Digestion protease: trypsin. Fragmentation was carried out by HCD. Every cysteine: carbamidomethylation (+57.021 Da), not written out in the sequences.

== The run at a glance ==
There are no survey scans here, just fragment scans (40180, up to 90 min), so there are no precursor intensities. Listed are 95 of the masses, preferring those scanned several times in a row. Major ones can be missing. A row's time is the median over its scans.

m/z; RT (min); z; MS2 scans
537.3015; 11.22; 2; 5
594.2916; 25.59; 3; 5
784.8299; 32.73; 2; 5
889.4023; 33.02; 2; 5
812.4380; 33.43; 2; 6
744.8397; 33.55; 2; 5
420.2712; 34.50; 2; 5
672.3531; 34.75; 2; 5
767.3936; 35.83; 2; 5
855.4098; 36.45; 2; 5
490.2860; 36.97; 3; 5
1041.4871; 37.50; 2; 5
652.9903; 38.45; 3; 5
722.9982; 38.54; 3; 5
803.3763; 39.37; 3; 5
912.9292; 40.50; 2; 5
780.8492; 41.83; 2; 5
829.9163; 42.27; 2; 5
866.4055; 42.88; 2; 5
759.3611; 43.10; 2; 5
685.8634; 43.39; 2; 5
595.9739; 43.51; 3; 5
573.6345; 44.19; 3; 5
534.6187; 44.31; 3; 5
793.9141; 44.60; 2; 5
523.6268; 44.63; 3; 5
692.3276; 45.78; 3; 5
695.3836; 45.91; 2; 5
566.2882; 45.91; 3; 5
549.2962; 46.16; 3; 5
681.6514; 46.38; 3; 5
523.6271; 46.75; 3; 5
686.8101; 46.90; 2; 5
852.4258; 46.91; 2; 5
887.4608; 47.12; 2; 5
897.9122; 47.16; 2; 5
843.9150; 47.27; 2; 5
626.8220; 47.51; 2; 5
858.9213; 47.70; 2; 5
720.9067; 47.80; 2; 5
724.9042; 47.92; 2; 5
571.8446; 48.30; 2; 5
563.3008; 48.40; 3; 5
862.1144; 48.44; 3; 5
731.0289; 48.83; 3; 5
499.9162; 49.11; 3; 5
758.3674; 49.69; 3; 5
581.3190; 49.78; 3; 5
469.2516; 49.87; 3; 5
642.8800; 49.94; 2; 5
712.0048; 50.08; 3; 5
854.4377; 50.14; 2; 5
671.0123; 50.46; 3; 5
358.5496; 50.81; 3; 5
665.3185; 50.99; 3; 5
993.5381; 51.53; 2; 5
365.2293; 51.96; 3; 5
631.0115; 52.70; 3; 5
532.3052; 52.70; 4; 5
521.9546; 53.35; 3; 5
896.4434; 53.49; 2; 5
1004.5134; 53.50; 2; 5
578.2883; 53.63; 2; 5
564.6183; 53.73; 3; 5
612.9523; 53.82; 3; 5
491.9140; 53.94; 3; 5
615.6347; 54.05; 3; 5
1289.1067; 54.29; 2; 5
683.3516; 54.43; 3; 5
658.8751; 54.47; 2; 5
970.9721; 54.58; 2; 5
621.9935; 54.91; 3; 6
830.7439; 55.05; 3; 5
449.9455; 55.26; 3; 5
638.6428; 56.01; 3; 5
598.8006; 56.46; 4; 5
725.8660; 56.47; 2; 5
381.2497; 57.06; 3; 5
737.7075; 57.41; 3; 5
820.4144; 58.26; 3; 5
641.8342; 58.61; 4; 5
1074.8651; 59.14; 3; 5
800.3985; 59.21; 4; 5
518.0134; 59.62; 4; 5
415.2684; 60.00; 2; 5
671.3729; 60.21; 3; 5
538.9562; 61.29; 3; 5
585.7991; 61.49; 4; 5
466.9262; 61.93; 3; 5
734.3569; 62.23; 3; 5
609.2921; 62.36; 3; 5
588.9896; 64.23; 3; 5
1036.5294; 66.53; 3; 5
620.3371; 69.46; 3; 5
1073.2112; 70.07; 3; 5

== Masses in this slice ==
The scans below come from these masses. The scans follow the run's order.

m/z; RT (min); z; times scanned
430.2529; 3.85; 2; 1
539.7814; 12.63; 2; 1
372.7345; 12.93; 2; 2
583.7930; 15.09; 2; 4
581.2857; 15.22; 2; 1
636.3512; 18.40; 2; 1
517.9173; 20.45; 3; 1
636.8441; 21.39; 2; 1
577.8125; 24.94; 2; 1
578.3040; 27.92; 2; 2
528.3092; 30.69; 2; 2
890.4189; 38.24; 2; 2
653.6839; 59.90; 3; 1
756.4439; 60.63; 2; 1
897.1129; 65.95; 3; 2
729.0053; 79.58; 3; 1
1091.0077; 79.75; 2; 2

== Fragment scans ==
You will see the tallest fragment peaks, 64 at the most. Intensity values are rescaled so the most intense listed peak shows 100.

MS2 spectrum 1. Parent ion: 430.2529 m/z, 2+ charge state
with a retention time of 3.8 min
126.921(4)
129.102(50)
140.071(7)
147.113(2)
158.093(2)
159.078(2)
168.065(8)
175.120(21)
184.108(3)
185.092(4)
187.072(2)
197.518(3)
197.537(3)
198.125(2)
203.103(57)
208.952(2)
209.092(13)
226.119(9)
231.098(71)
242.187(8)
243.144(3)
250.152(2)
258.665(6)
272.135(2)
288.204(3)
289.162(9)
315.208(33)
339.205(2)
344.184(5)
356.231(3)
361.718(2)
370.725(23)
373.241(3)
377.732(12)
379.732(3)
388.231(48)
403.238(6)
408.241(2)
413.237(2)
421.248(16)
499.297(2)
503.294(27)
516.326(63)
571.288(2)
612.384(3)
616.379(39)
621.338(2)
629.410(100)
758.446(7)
Peak identities: 629.41 y5, 231.10 b2, 516.33 y4, 203.10 a2, 388.23 y3, 315.21 y5²⁺, 370.73 y6-H2O²⁺, 175.12 y1, 421.25 parent-H2O²⁺, 289.16 y2, 242.19 internal-LK, 758.45 y6, 258.67 y4²⁺, 344.18 b3, 612.38 y5-NH3, 379.73 y6²⁺, 499.30 y4-NH3, 158.09 y1-NH3, 250.15 y4-NH3²⁺, 272.14 y2-NH3
Top hit: TELKVNR - 99%

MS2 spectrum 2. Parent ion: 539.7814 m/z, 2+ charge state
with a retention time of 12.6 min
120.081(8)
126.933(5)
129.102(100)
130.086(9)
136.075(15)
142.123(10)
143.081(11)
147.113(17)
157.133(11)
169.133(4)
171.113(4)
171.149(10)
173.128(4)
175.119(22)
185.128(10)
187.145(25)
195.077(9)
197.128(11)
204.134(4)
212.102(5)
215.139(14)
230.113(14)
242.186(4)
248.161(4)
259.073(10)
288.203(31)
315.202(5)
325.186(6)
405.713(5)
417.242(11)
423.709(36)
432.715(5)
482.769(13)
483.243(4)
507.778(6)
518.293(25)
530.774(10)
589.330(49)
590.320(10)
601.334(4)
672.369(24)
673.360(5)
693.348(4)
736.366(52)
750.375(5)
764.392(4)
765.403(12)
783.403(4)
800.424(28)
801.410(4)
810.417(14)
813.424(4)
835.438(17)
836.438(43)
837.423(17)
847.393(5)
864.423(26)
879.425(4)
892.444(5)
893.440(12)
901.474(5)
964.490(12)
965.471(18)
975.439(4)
Peak identities: 736.37 y6, 589.33 y5, 423.71 y7-H2O²⁺, 288.20 y2, 800.42 y7-CH4SO, 864.42 y7, 187.15 a2, 518.29 y4, 672.37 y6-CH4SO, 175.12 y1, 965.47 y8, 215.14 b2, 197.13 b2-H2O, 417.24 y3, 530.77 parent-H2O²⁺, 325.19 b3-H2O, 507.78 parent-CH4SO²⁺, 901.47 y8-CH4SO, 432.72 y7²⁺, 847.39 y7-NH3, 315.20 a3, 483.24 y8²⁺
Top hit: LTQM(ox)ATELR - 99%

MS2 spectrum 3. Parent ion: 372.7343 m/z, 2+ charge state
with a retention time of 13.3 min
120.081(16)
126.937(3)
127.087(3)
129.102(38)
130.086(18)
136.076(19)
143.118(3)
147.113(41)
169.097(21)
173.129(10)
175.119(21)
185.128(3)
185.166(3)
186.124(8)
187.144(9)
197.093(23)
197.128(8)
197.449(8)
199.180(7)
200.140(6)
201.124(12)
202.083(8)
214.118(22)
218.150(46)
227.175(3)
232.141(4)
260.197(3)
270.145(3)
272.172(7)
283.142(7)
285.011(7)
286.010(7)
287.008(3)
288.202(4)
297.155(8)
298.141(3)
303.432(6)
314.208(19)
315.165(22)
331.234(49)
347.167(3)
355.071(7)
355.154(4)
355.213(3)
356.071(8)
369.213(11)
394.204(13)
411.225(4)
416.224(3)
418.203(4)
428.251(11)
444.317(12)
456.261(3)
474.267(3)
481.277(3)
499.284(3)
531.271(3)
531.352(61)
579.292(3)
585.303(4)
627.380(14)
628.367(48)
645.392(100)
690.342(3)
Peak identities: 645.39 y6, 531.35 y5, 331.23 y3, 628.37 y6-NH3, 218.15 y2, 147.11 y1, 129.10 y1-H2O, 197.09 b2-NH3, 315.17 internal-NSI, 214.12 b2, 314.21 y3-NH3, 130.09 y1-NH3, 627.38 y6-H2O, 444.32 y4, 201.12 y2-NH3, 428.25 internal-NSIL, 202.08 internal-NS, 186.12 a2, 297.16 internal-NSI-H2O, 283.14 b3-H2O, 199.18 internal-IL-CO, 200.14 y2-H2O, 185.13 internal-LA, 227.18 internal-IL
Top hit: VNSILAK - 99%

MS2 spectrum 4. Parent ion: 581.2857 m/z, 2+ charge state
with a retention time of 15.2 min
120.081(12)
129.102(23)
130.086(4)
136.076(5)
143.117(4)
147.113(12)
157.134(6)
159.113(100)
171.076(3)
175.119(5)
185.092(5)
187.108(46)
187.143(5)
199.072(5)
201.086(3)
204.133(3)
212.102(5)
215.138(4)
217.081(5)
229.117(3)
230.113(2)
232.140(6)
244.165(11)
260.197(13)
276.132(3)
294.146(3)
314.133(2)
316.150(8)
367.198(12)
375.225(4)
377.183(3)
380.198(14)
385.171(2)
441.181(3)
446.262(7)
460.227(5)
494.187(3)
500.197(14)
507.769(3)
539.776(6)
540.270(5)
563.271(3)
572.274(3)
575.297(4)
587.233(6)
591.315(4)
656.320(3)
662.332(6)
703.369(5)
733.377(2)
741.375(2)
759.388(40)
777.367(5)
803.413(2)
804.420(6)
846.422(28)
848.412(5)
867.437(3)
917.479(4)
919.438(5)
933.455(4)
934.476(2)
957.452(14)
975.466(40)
Peak identities: 159.11 a2, 187.11 b2, 759.39 y7, 975.47 y9, 846.42 y8, 129.10 y1-H2O, 500.20 internal-PSEAD, 957.45 y9-H2O, 380.20 y7²⁺, 260.20 y2, 147.11 y1, 316.15 b3, 446.26 y4, 662.33 y6, 217.08 internal-ES, 199.07 internal-ES-H2O, 185.09 internal-SP, 130.09 y1-NH3, 375.23 y3, 229.12 internal-VE, 201.09 internal-EA, 741.38 y7-H2O, 385.17 b4-H2O, 314.13 internal-ESP
Top hit: SVESPSEADIK - 99%

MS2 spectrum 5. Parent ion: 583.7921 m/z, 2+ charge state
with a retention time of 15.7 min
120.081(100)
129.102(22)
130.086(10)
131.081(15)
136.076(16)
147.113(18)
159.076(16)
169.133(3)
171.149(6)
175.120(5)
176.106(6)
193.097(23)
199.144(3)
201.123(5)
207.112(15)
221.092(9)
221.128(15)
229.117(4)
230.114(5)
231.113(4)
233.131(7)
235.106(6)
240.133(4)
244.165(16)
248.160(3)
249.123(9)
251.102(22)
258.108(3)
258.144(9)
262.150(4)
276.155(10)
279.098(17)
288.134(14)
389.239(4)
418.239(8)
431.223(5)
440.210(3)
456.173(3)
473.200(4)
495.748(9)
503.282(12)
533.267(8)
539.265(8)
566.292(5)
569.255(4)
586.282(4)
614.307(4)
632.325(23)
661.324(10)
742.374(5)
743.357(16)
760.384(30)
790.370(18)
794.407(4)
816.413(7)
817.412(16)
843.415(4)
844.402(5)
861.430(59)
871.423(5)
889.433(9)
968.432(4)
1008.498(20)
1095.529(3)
Peak identities: 120.08 imm(F), 861.43 y7, 760.38 y6, 632.33 y5, 129.10 y1-H2O, 1008.50 y8, 147.11 y1, 743.36 y6-NH3, 159.08 b2, 207.11 internal-SF-CO, 131.08 a2, 221.13 internal-FT-CO, 288.13 b3-H2O, 503.28 y4, 276.16 y2, 130.09 y1-NH3, 258.14 y2-H2O, 495.75 y8-H2O²⁺, 249.12 internal-FT, 539.27 y9-H2O²⁺, 235.11 internal-SF, 844.40 y7-NH3, 742.37 y6-H2O, 230.11 internal-TQ, 431.22 y7²⁺, 231.11 internal-FT-H2O, 473.20 internal-TQEN, 389.24 y3, 843.42 y7-H2O, 258.11 internal-QE, 1095.53 y9
Top hit: ASFTQENIEK - 90%

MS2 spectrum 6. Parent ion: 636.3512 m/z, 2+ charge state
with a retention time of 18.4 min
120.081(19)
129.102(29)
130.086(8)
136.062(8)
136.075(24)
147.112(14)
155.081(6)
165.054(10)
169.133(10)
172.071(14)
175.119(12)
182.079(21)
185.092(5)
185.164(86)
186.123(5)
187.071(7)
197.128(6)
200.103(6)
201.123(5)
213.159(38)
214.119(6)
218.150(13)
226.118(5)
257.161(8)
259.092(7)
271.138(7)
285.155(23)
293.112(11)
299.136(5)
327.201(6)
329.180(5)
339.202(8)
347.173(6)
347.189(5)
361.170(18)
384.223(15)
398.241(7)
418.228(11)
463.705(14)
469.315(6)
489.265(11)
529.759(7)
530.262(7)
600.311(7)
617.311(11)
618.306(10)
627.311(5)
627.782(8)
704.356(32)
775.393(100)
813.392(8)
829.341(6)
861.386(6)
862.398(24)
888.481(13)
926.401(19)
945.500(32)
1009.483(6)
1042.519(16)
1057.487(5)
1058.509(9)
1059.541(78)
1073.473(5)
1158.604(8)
Peak identities: 775.39 y8, 185.16 a2, 1059.54 y11, 213.16 b2, 945.50 y10, 704.36 y7, 129.10 y1-H2O, 285.16 internal-NGI, 1042.52 y11-NH3, 384.22 b4, 172.07 internal-NG, 147.11 y1, 218.15 y2, 888.48 y9, 489.27 y5, 418.23 y4, 130.09 y1-NH3, 1158.60 y12, 271.14 internal-VNG, 214.12 internal-VN, 200.10 internal-QA, 327.20 b3, 186.12 internal-VN-CO, 329.18 y3-H2O, 201.12 y2-NH3, 347.19 y3
Top hit: IVNGIASQAAEAK - 99%

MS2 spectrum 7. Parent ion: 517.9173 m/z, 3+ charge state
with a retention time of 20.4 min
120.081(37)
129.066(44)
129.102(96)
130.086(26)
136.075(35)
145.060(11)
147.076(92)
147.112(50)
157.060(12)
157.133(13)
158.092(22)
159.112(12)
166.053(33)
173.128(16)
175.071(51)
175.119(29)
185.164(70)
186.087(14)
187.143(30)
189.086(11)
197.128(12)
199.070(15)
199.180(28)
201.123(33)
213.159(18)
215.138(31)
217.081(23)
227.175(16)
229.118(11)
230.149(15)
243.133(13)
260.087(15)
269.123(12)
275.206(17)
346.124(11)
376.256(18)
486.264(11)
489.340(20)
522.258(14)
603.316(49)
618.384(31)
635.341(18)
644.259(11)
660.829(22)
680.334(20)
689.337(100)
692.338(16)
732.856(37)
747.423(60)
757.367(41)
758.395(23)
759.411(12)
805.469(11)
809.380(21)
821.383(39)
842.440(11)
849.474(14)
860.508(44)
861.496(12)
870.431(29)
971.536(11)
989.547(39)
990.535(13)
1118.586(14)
Peak identities: 689.34 y12²⁺, 129.10 y1-H2O, 147.08 a2, 747.42 y6, 175.07 b2, 147.11 y1, 603.32 y10²⁺, 860.51 y7, 989.55 y8, 732.86 y13²⁺, 215.14 internal-LT, 618.38 y5, 187.14 internal-LT-CO, 130.09 y1-NH3, 217.08 internal-SE, 660.83 y11²⁺, 489.34 y4, 680.33 y12-H2O²⁺, 376.26 y3, 275.21 y2, 260.09 internal-SGD, 199.07 internal-SE-H2O, 230.15 internal-TK, 1118.59 y9, 243.13 internal-EL, 197.13 internal-LT-H2O, 157.06 b2-H2O, 145.06 internal-SG, 971.54 y8-H2O, 189.09 internal-SE-CO, 346.12 internal-SEE
Top hit: SSGDSEELEELTKK - 99%

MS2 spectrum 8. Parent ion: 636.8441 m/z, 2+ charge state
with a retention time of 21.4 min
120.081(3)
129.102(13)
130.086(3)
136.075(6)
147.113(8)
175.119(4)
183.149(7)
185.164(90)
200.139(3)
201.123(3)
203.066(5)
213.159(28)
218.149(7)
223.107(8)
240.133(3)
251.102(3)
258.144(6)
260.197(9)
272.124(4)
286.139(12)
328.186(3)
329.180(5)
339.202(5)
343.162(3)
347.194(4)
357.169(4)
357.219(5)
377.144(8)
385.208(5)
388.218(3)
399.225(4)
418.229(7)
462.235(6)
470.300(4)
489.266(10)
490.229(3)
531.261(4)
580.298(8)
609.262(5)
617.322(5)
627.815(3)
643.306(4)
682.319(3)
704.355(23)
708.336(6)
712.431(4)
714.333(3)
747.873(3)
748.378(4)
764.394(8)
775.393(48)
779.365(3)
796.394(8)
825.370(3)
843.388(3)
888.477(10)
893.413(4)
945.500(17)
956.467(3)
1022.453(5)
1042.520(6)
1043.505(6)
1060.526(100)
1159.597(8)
Against scan 6, the neutral mass is about 0.99 Da heavier. The peaks in common include scan 6's y2, y3, y4, y5, y7, y8, y9 and y10. Shifted by that mass: that scan's b3 to 328.19, b4 to 385.21, y11 to 1060.53, y12 to 1159.60.
Peak identities: 1060.53 y11, 185.16 a2, 775.39 y8, 213.16 b2, 704.36 y7, 945.50 y10, 129.10 y1-H2O, 286.14 internal-N(deam)GI, 489.27 y5, 888.48 y9, 580.30 y12²⁺, 147.11 y1, 1159.60 y12, 218.15 y2, 418.23 y4, 1042.52 y11-H2O, 1043.51 y11-NH3, 385.21 b4, 617.32 y6, 329.18 y3-H2O, 272.12 internal-VN(deam)G, 347.19 y3, 130.09 y1-NH3, 343.16 internal-AAEA, 201.12 y2-NH3, 328.19 b3, 200.14 y2-H2O
Top hit: IVN(deam)GIASQAAEAK - 99%

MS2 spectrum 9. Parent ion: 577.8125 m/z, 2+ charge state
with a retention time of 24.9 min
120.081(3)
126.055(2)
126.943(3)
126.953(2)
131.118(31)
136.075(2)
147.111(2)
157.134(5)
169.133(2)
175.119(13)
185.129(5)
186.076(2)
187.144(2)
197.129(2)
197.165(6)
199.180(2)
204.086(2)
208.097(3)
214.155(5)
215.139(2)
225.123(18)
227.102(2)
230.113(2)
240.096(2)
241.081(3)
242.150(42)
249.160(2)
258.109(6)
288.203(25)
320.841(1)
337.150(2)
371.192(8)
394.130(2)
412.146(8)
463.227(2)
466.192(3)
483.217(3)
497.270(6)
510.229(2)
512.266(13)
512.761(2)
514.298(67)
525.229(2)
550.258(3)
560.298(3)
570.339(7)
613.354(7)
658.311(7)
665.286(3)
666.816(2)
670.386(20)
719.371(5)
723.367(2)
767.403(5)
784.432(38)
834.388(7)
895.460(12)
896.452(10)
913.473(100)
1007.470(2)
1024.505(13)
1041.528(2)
Peak identities: 913.47 y8, 514.30 y4, 242.15 b2, 784.43 y7, 288.20 y2, 670.39 y6, 225.12 b2-NH3, 512.27 y9-H2O²⁺, 175.12 y1, 1024.51 y9-NH3, 895.46 y8-H2O, 896.45 y8-NH3, 371.19 b3, 497.27 y4-NH3, 258.11 internal-QE, 214.16 a2, 767.40 y7-NH3, 240.10 internal-QE-H2O, 1041.53 y9, 525.23 b5-NH3, 230.11 internal-QE-CO, 197.13 internal-VP, 169.13 internal-VP-CO, 512.76 y9-NH3²⁺, 227.10 internal-PE
Top hit: LQENGVPELR - 99%

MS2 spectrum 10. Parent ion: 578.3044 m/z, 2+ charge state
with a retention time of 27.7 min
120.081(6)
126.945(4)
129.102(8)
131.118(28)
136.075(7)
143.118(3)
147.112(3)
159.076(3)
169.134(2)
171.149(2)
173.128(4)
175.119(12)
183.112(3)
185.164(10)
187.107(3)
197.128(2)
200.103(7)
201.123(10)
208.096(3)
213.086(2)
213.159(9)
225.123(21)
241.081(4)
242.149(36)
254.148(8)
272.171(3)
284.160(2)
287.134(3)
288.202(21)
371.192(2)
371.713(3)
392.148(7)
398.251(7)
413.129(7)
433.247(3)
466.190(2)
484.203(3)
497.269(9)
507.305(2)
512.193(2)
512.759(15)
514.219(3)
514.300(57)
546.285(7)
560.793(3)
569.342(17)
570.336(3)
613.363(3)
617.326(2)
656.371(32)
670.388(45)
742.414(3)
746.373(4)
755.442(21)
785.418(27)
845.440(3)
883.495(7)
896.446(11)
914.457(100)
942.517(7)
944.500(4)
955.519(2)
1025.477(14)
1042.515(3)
Compared with scan 9, this peptide measures about 0.98 Da heavier. Shared peaks include that scan's b2, b3, y1, y2, y4 and y6. Moved by the same mass: scan 9's y7 to 785.42, y8 to 914.46, y9 to 1042.52.
Peak identities: 914.46 y8, 514.30 y4, 670.39 y6, 242.15 b2, 785.42 y7, 288.20 y2, 225.12 b2-NH3, 512.76 y9-H2O²⁺, 175.12 y1, 896.45 y8-H2O, 497.27 y4-NH3, 254.15 internal-GVP, 613.36 y5, 1042.52 y9, 197.13 internal-VP, 169.13 internal-VP-CO, 371.19 b3
Top hit: LQEN(deam)GVPELR - 99%

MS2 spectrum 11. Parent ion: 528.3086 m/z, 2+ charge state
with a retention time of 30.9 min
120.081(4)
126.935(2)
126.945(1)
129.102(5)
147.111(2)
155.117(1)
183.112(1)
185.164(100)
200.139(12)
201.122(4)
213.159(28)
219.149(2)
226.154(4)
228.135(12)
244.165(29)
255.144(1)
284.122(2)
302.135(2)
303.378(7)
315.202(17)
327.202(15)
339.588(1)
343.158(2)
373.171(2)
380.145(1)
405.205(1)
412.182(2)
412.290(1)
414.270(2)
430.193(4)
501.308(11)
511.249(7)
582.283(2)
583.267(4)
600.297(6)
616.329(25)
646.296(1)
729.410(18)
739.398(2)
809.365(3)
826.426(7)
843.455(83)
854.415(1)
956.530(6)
Peak identities: 185.16 a2, 843.46 y8, 244.17 y2, 213.16 b2, 616.33 y6, 729.41 y7, 315.20 y3, 327.20 b3, 200.14 internal-IN-CO, 228.14 internal-IN, 826.43 y8-NH3, 956.53 y9, 129.10 y1-H2O, 226.15 y2-H2O, 430.19 internal-NIDS, 373.17 internal-DSVA, 343.16 internal-NID, 147.11 y1, 284.12 internal-DSV-H2O, 302.14 internal-DSV, 414.27 y4
Top hit: VINIDSVAPK - 99%

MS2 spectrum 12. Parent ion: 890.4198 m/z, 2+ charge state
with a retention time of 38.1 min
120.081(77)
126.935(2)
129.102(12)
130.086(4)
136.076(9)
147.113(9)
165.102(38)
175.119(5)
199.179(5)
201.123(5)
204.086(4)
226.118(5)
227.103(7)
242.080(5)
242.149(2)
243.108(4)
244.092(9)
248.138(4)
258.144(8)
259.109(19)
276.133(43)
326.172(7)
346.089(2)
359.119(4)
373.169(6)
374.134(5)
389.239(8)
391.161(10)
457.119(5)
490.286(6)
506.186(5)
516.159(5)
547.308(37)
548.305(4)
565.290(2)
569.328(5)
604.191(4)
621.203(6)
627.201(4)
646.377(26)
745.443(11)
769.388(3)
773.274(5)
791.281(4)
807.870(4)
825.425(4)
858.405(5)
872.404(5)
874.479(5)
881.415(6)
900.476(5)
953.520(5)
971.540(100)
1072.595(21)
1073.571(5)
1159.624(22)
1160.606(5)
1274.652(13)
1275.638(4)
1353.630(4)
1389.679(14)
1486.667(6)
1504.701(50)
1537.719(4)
Peak identities: 971.54 y9, 120.08 imm(F), 1504.70 b14, 276.13 b2, 547.31 y5, 646.38 y6, 1159.62 y11, 1072.60 y10, 259.11 b2-NH3, 1389.68 y13, 1274.65 y12, 129.10 y1-H2O, 745.44 y7, 391.16 b3, 147.11 y1, 244.09 internal-QD, 389.24 y3, 258.14 y2-H2O, 227.10 internal-PE, 326.17 internal-PEV, 621.20 b5, 1486.67 b14-H2O, 881.42 parent-H2O²⁺, 490.29 y4, 506.19 b4, 953.52 y9-H2O, 374.13 b3-NH3, 874.48 y8, 359.12 internal-QDD, 807.87 y15-H2O²⁺, 791.28 b7-H2O, 604.19 b5-NH3, 248.14 a2, 130.09 y1-NH3, 346.09 internal-DDD
Top hit: FQDDDSTPEVVGTLEK - 99%

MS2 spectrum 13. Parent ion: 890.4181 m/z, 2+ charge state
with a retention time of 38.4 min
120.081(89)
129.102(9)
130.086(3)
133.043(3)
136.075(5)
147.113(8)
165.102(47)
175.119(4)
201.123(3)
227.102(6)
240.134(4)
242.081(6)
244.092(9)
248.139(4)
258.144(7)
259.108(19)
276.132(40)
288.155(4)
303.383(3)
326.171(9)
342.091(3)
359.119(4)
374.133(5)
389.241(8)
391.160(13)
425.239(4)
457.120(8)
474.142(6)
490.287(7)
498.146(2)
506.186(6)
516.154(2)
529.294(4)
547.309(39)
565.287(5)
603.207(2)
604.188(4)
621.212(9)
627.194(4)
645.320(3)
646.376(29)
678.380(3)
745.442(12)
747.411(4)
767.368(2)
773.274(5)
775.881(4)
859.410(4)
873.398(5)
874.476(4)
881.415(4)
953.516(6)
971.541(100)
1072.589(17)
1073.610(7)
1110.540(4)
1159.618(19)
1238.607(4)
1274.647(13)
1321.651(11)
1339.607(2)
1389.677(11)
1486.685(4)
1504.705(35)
Same precursor as scan 12 and at about the same time. Recurring here: that scan's y6, y7, y8, y9, y10, y11, y12 and y13.
Peak identities: 971.54 y9, 120.08 imm(F), 276.13 b2, 547.31 y5, 646.38 y6, 259.11 b2-NH3, 1159.62 y11, 1072.59 y10, 391.16 b3, 1274.65 y12, 745.44 y7, 1389.68 y13, 129.10 y1-H2O, 621.21 b5, 326.17 internal-PEV, 244.09 internal-QD, 147.11 y1, 389.24 y3, 258.14 y2-H2O, 490.29 y4, 953.52 y9-H2O, 506.19 b4, 227.10 internal-PE, 374.13 b3-NH3, 1486.69 b14-H2O, 881.42 parent-H2O²⁺, 425.24 internal-PEVV, 248.14 a2, 874.48 y8, 529.29 y5-H2O, 604.19 b5-NH3, 359.12 internal-QDD, 130.09 y1-NH3, 603.21 b5-H2O
Top hit: FQDDDSTPEVVGTLEK - 99%

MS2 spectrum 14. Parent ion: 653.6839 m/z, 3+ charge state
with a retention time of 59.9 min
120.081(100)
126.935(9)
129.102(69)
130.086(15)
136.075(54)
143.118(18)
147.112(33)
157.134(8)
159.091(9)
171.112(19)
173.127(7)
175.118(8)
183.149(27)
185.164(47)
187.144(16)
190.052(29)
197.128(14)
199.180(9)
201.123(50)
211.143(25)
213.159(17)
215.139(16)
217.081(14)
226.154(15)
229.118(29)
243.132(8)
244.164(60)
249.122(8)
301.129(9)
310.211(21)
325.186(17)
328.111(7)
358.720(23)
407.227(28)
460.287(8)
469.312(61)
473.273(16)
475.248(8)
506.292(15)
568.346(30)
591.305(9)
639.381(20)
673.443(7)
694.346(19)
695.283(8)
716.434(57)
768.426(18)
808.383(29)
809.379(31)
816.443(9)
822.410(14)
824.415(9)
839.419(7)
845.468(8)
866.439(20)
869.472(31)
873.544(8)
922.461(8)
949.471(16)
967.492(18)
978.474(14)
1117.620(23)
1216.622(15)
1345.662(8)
Peak identities: 120.08 imm(F), 129.10 y1-H2O, 244.16 y2, 716.43 y6, 136.08 imm(Y), 185.16 a2, 147.11 y1, 407.23 y3, 358.72 y6²⁺, 310.21 internal-PIV, 866.44 b7, 967.49 b8, 213.16 b2, 949.47 b8-H2O, 473.27 internal-PIVY, 226.15 y2-H2O, 506.29 y4, 130.09 y1-NH3, 845.47 y7, 475.25 b8-H2O²⁺
Top hit: VLYHPQQTFEPIVYPK - 99%

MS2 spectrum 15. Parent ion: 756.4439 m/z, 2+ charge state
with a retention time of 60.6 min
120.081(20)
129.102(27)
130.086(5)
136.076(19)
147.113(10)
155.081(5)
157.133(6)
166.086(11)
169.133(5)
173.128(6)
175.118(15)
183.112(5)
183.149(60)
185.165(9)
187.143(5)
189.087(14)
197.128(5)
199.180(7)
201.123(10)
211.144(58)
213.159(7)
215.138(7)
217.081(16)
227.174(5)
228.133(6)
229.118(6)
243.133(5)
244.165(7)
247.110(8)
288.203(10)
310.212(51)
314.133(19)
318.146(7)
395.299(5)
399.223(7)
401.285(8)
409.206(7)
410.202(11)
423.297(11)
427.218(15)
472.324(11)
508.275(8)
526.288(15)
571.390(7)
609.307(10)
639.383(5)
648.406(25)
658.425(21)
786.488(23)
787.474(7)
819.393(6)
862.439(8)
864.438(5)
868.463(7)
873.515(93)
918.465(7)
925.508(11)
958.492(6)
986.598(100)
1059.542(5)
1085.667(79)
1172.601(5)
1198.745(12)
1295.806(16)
Peak identities: 986.60 y9, 873.52 y8, 1085.67 y10, 183.15 internal-PI-CO, 211.14 internal-PI, 310.21 internal-PIV, 648.41 y12²⁺, 786.49 y7, 658.43 y6, 314.13 b3, 217.08 b2, 1295.81 y12, 175.12 y1, 427.22 b4, 526.29 b5, 189.09 a2, 1198.75 y11, 472.32 y4, 423.30 internal-PIVL, 288.20 y2, 201.12 internal-LS, 185.17 internal-IV-CO, 401.29 y3, 508.28 b5-H2O, 213.16 internal-IV, 409.21 b4-H2O, 571.39 y5, 199.18 internal-IL-CO, 399.22 a4, 173.13 internal-LS-CO, 183.11 internal-LS-H2O, 227.17 internal-IL
Top hit: SEPIVLSQSVAILR - 99%

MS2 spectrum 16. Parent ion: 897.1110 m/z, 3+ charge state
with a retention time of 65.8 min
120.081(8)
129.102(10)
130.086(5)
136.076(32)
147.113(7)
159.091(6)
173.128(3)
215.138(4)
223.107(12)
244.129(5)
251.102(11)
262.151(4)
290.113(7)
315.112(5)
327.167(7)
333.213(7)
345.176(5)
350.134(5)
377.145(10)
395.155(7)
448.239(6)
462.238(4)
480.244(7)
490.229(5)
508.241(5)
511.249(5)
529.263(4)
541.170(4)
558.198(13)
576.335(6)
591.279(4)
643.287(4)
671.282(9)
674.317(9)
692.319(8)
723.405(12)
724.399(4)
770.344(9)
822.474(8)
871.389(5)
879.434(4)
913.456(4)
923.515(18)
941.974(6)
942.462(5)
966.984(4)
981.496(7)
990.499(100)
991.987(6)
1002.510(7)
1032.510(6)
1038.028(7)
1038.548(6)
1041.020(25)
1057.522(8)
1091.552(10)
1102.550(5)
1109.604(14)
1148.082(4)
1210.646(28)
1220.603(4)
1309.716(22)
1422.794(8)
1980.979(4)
Peak identities: 990.50 y17²⁺, 136.08 imm(Y), 1210.65 y10, 1041.02 y18²⁺, 1309.72 y11, 923.52 y8, 1109.60 y9, 558.20 internal-PGCNE, 723.41 y6, 223.11 a2, 251.10 b2, 1091.55 y19²⁺, 377.15 b4-H2O, 129.10 y1-H2O, 671.28 internal-PGCNEI, 120.08 imm(F), 822.47 y7, 1422.79 y12, 692.32 b7-H2O, 333.21 y3, 395.16 b4, 290.11 b3-H2O, 981.50 y17-H2O²⁺, 480.24 a5, 147.11 y1, 1032.51 y18-NH3²⁺, 448.24 y4, 941.97 y16²⁺, 576.34 y5, 159.09 imm(W), 490.23 b5-H2O, 345.18 internal-SGSL, 244.13 internal-KD, 130.09 y1-NH3, 508.24 b5, 315.11 internal-PGC, 591.28 b6-H2O, 1148.08 y20²⁺, 913.46 y15²⁺, 215.14 internal-LT
Top hit: YSGSLTTPGCNEIVTWTVFKDSVK - 99%

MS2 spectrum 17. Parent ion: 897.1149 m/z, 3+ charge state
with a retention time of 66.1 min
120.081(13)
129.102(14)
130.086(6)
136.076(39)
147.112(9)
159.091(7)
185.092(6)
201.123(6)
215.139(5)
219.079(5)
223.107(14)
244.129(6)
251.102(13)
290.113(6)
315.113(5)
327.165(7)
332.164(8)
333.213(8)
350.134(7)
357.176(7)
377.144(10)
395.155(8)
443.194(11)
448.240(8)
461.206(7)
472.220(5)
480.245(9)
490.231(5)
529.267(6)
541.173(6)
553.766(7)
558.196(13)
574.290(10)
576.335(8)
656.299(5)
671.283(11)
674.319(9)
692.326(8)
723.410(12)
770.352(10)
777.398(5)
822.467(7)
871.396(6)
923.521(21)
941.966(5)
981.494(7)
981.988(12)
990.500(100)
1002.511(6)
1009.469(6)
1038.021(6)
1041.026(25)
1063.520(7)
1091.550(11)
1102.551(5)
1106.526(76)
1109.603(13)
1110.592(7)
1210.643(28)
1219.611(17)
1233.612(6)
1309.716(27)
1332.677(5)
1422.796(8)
The same precursor as scan 16 and at about the same time. Recurring here: that scan's y9, y10, y11, y12, y16²⁺, y17²⁺, y18²⁺ and y19²⁺.
Peak identities: 990.50 y17²⁺, 136.08 imm(Y), 1210.64 y10, 1309.72 y11, 1041.03 y18²⁺, 923.52 y8, 223.11 a2, 129.10 y1-H2O, 251.10 b2, 120.08 imm(F), 558.20 internal-PGCNE, 1109.60 y9, 981.99 y17-NH3²⁺, 723.41 y6, 1091.55 y19²⁺, 671.28 internal-PGCNEI, 377.14 b4-H2O, 147.11 y1, 692.33 b7-H2O, 1422.80 y12, 576.34 y5, 448.24 y4, 333.21 y3, 395.16 b4, 981.49 y17-H2O²⁺, 822.47 y7, 357.18 internal-NEI, 159.09 imm(W), 290.11 b3-H2O, 244.13 internal-KD, 130.09 y1-NH3, 201.12 internal-SL, 490.23 b5-H2O, 941.97 y16²⁺, 215.14 internal-LT, 315.11 internal-PGC
Top hit: YSGSLTTPGCNEIVTWTVFKDSVK - 99%

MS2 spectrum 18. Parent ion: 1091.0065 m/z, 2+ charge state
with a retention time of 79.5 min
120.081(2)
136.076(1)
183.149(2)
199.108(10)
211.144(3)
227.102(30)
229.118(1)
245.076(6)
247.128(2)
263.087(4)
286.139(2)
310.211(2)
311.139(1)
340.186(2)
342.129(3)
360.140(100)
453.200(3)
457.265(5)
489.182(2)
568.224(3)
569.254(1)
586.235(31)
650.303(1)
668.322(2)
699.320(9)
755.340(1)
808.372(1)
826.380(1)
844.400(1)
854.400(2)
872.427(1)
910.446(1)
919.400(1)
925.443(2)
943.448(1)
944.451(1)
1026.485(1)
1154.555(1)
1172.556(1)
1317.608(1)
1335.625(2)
Peak identities: 360.14 y3, 586.24 y5, 227.10 internal-PE, 199.11 internal-PE-CO, 699.32 y6, 245.08 y2-H2O, 263.09 y2, 453.20 internal-PEPE, 342.13 y3-H2O, 211.14 internal-LP, 568.22 y5-H2O, 183.15 internal-LP-CO, 120.08 imm(F), 854.40 b8-H2O, 1335.63 b12, 489.18 y4, 340.19 internal-LPE, 668.32 b7-H2O, 925.44 b9-H2O, 286.14 b3, 1026.49 b10-H2O, 1172.56 b11, 136.08 imm(Y), 1317.61 b12-H2O, 1154.56 b11-H2O, 944.45 b9 isotope, 943.45 b9, 311.14 internal-YF, 229.12 b2
Top hit: VEGIEGTWATQYFLPEPED - 99%

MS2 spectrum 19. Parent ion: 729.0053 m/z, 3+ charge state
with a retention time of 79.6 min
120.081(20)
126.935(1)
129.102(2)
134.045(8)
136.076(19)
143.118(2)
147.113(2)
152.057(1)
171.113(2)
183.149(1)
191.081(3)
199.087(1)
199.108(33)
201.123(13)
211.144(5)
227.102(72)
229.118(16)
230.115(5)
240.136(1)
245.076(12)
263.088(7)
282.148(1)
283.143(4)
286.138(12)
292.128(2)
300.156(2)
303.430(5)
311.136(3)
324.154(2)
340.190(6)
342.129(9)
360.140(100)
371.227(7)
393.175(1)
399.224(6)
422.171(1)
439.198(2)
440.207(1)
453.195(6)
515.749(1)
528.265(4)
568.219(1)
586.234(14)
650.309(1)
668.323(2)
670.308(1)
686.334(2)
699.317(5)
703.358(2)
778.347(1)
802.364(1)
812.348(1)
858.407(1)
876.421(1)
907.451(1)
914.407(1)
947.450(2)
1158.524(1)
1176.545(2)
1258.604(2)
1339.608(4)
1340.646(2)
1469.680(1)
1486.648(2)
Against scan 18, this peptide measures about 4.00 Da heavier. Shared peaks include scan 18's b2, b3, y2, y3, y5 and y6. Moved by the same mass: scan 18's b9 to 947.45, b11 to 1176.55, b12 to 1339.61.
Peak identities: 360.14 y3, 227.10 internal-PE, 199.11 internal-PE-CO, 120.08 imm(F), 136.08 imm(Y), 229.12 b2, 586.23 y5, 201.12 a2, 245.08 y2-H2O, 286.14 b3, 342.13 y3-H2O, 134.05 y1, 263.09 y2, 371.23 a4, 453.20 internal-PEPE, 399.22 b4, 211.14 internal-LP, 230.12 internal-TQ, 699.32 y6, 528.27 b5, 283.14 internal-YF-CO, 1339.61 b12, 311.14 internal-YF, 1176.55 b11, 324.15 internal-PEP, 668.32 b7-H2O, 686.33 b7, 292.13 internal-TW(kyn), 947.45 b9, 143.12 internal-GI-CO, 171.11 internal-GI, 439.20 internal-QYF, 300.16 internal-EGI, 568.22 y5-H2O, 858.41 b8-H2O, 183.15 internal-LP-CO, 876.42 b8, 1158.52 b11-H2O, 393.18 internal-TQY
Top hit: VEGIEGTW(kyn)ATQYFLPEPED - 90%

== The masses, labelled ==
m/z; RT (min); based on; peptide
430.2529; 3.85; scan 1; TELKVNR
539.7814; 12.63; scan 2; LTQM(ox)ATELR
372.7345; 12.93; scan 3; VNSILAK
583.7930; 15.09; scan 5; ASFTQENIEK
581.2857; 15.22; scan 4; SVESPSEADIK
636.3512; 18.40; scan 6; IVNGIASQAAEAK
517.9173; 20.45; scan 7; SSGDSEELEELTKK
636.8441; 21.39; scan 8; IVN(deam)GIASQAAEAK
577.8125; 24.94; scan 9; LQENGVPELR
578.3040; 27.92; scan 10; LQEN(deam)GVPELR
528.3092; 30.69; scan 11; VINIDSVAPK
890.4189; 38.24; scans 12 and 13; FQDDDSTPEVVGTLEK
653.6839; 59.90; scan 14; VLYHPQQTFEPIVYPK
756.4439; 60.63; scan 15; SEPIVLSQSVAILR
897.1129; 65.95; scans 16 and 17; YSGSLTTPGCNEIVTWTVFKDSVK
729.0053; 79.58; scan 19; VEGIEGTW(kyn)ATQYFLPEPED
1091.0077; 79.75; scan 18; VEGIEGTWATQYFLPEPED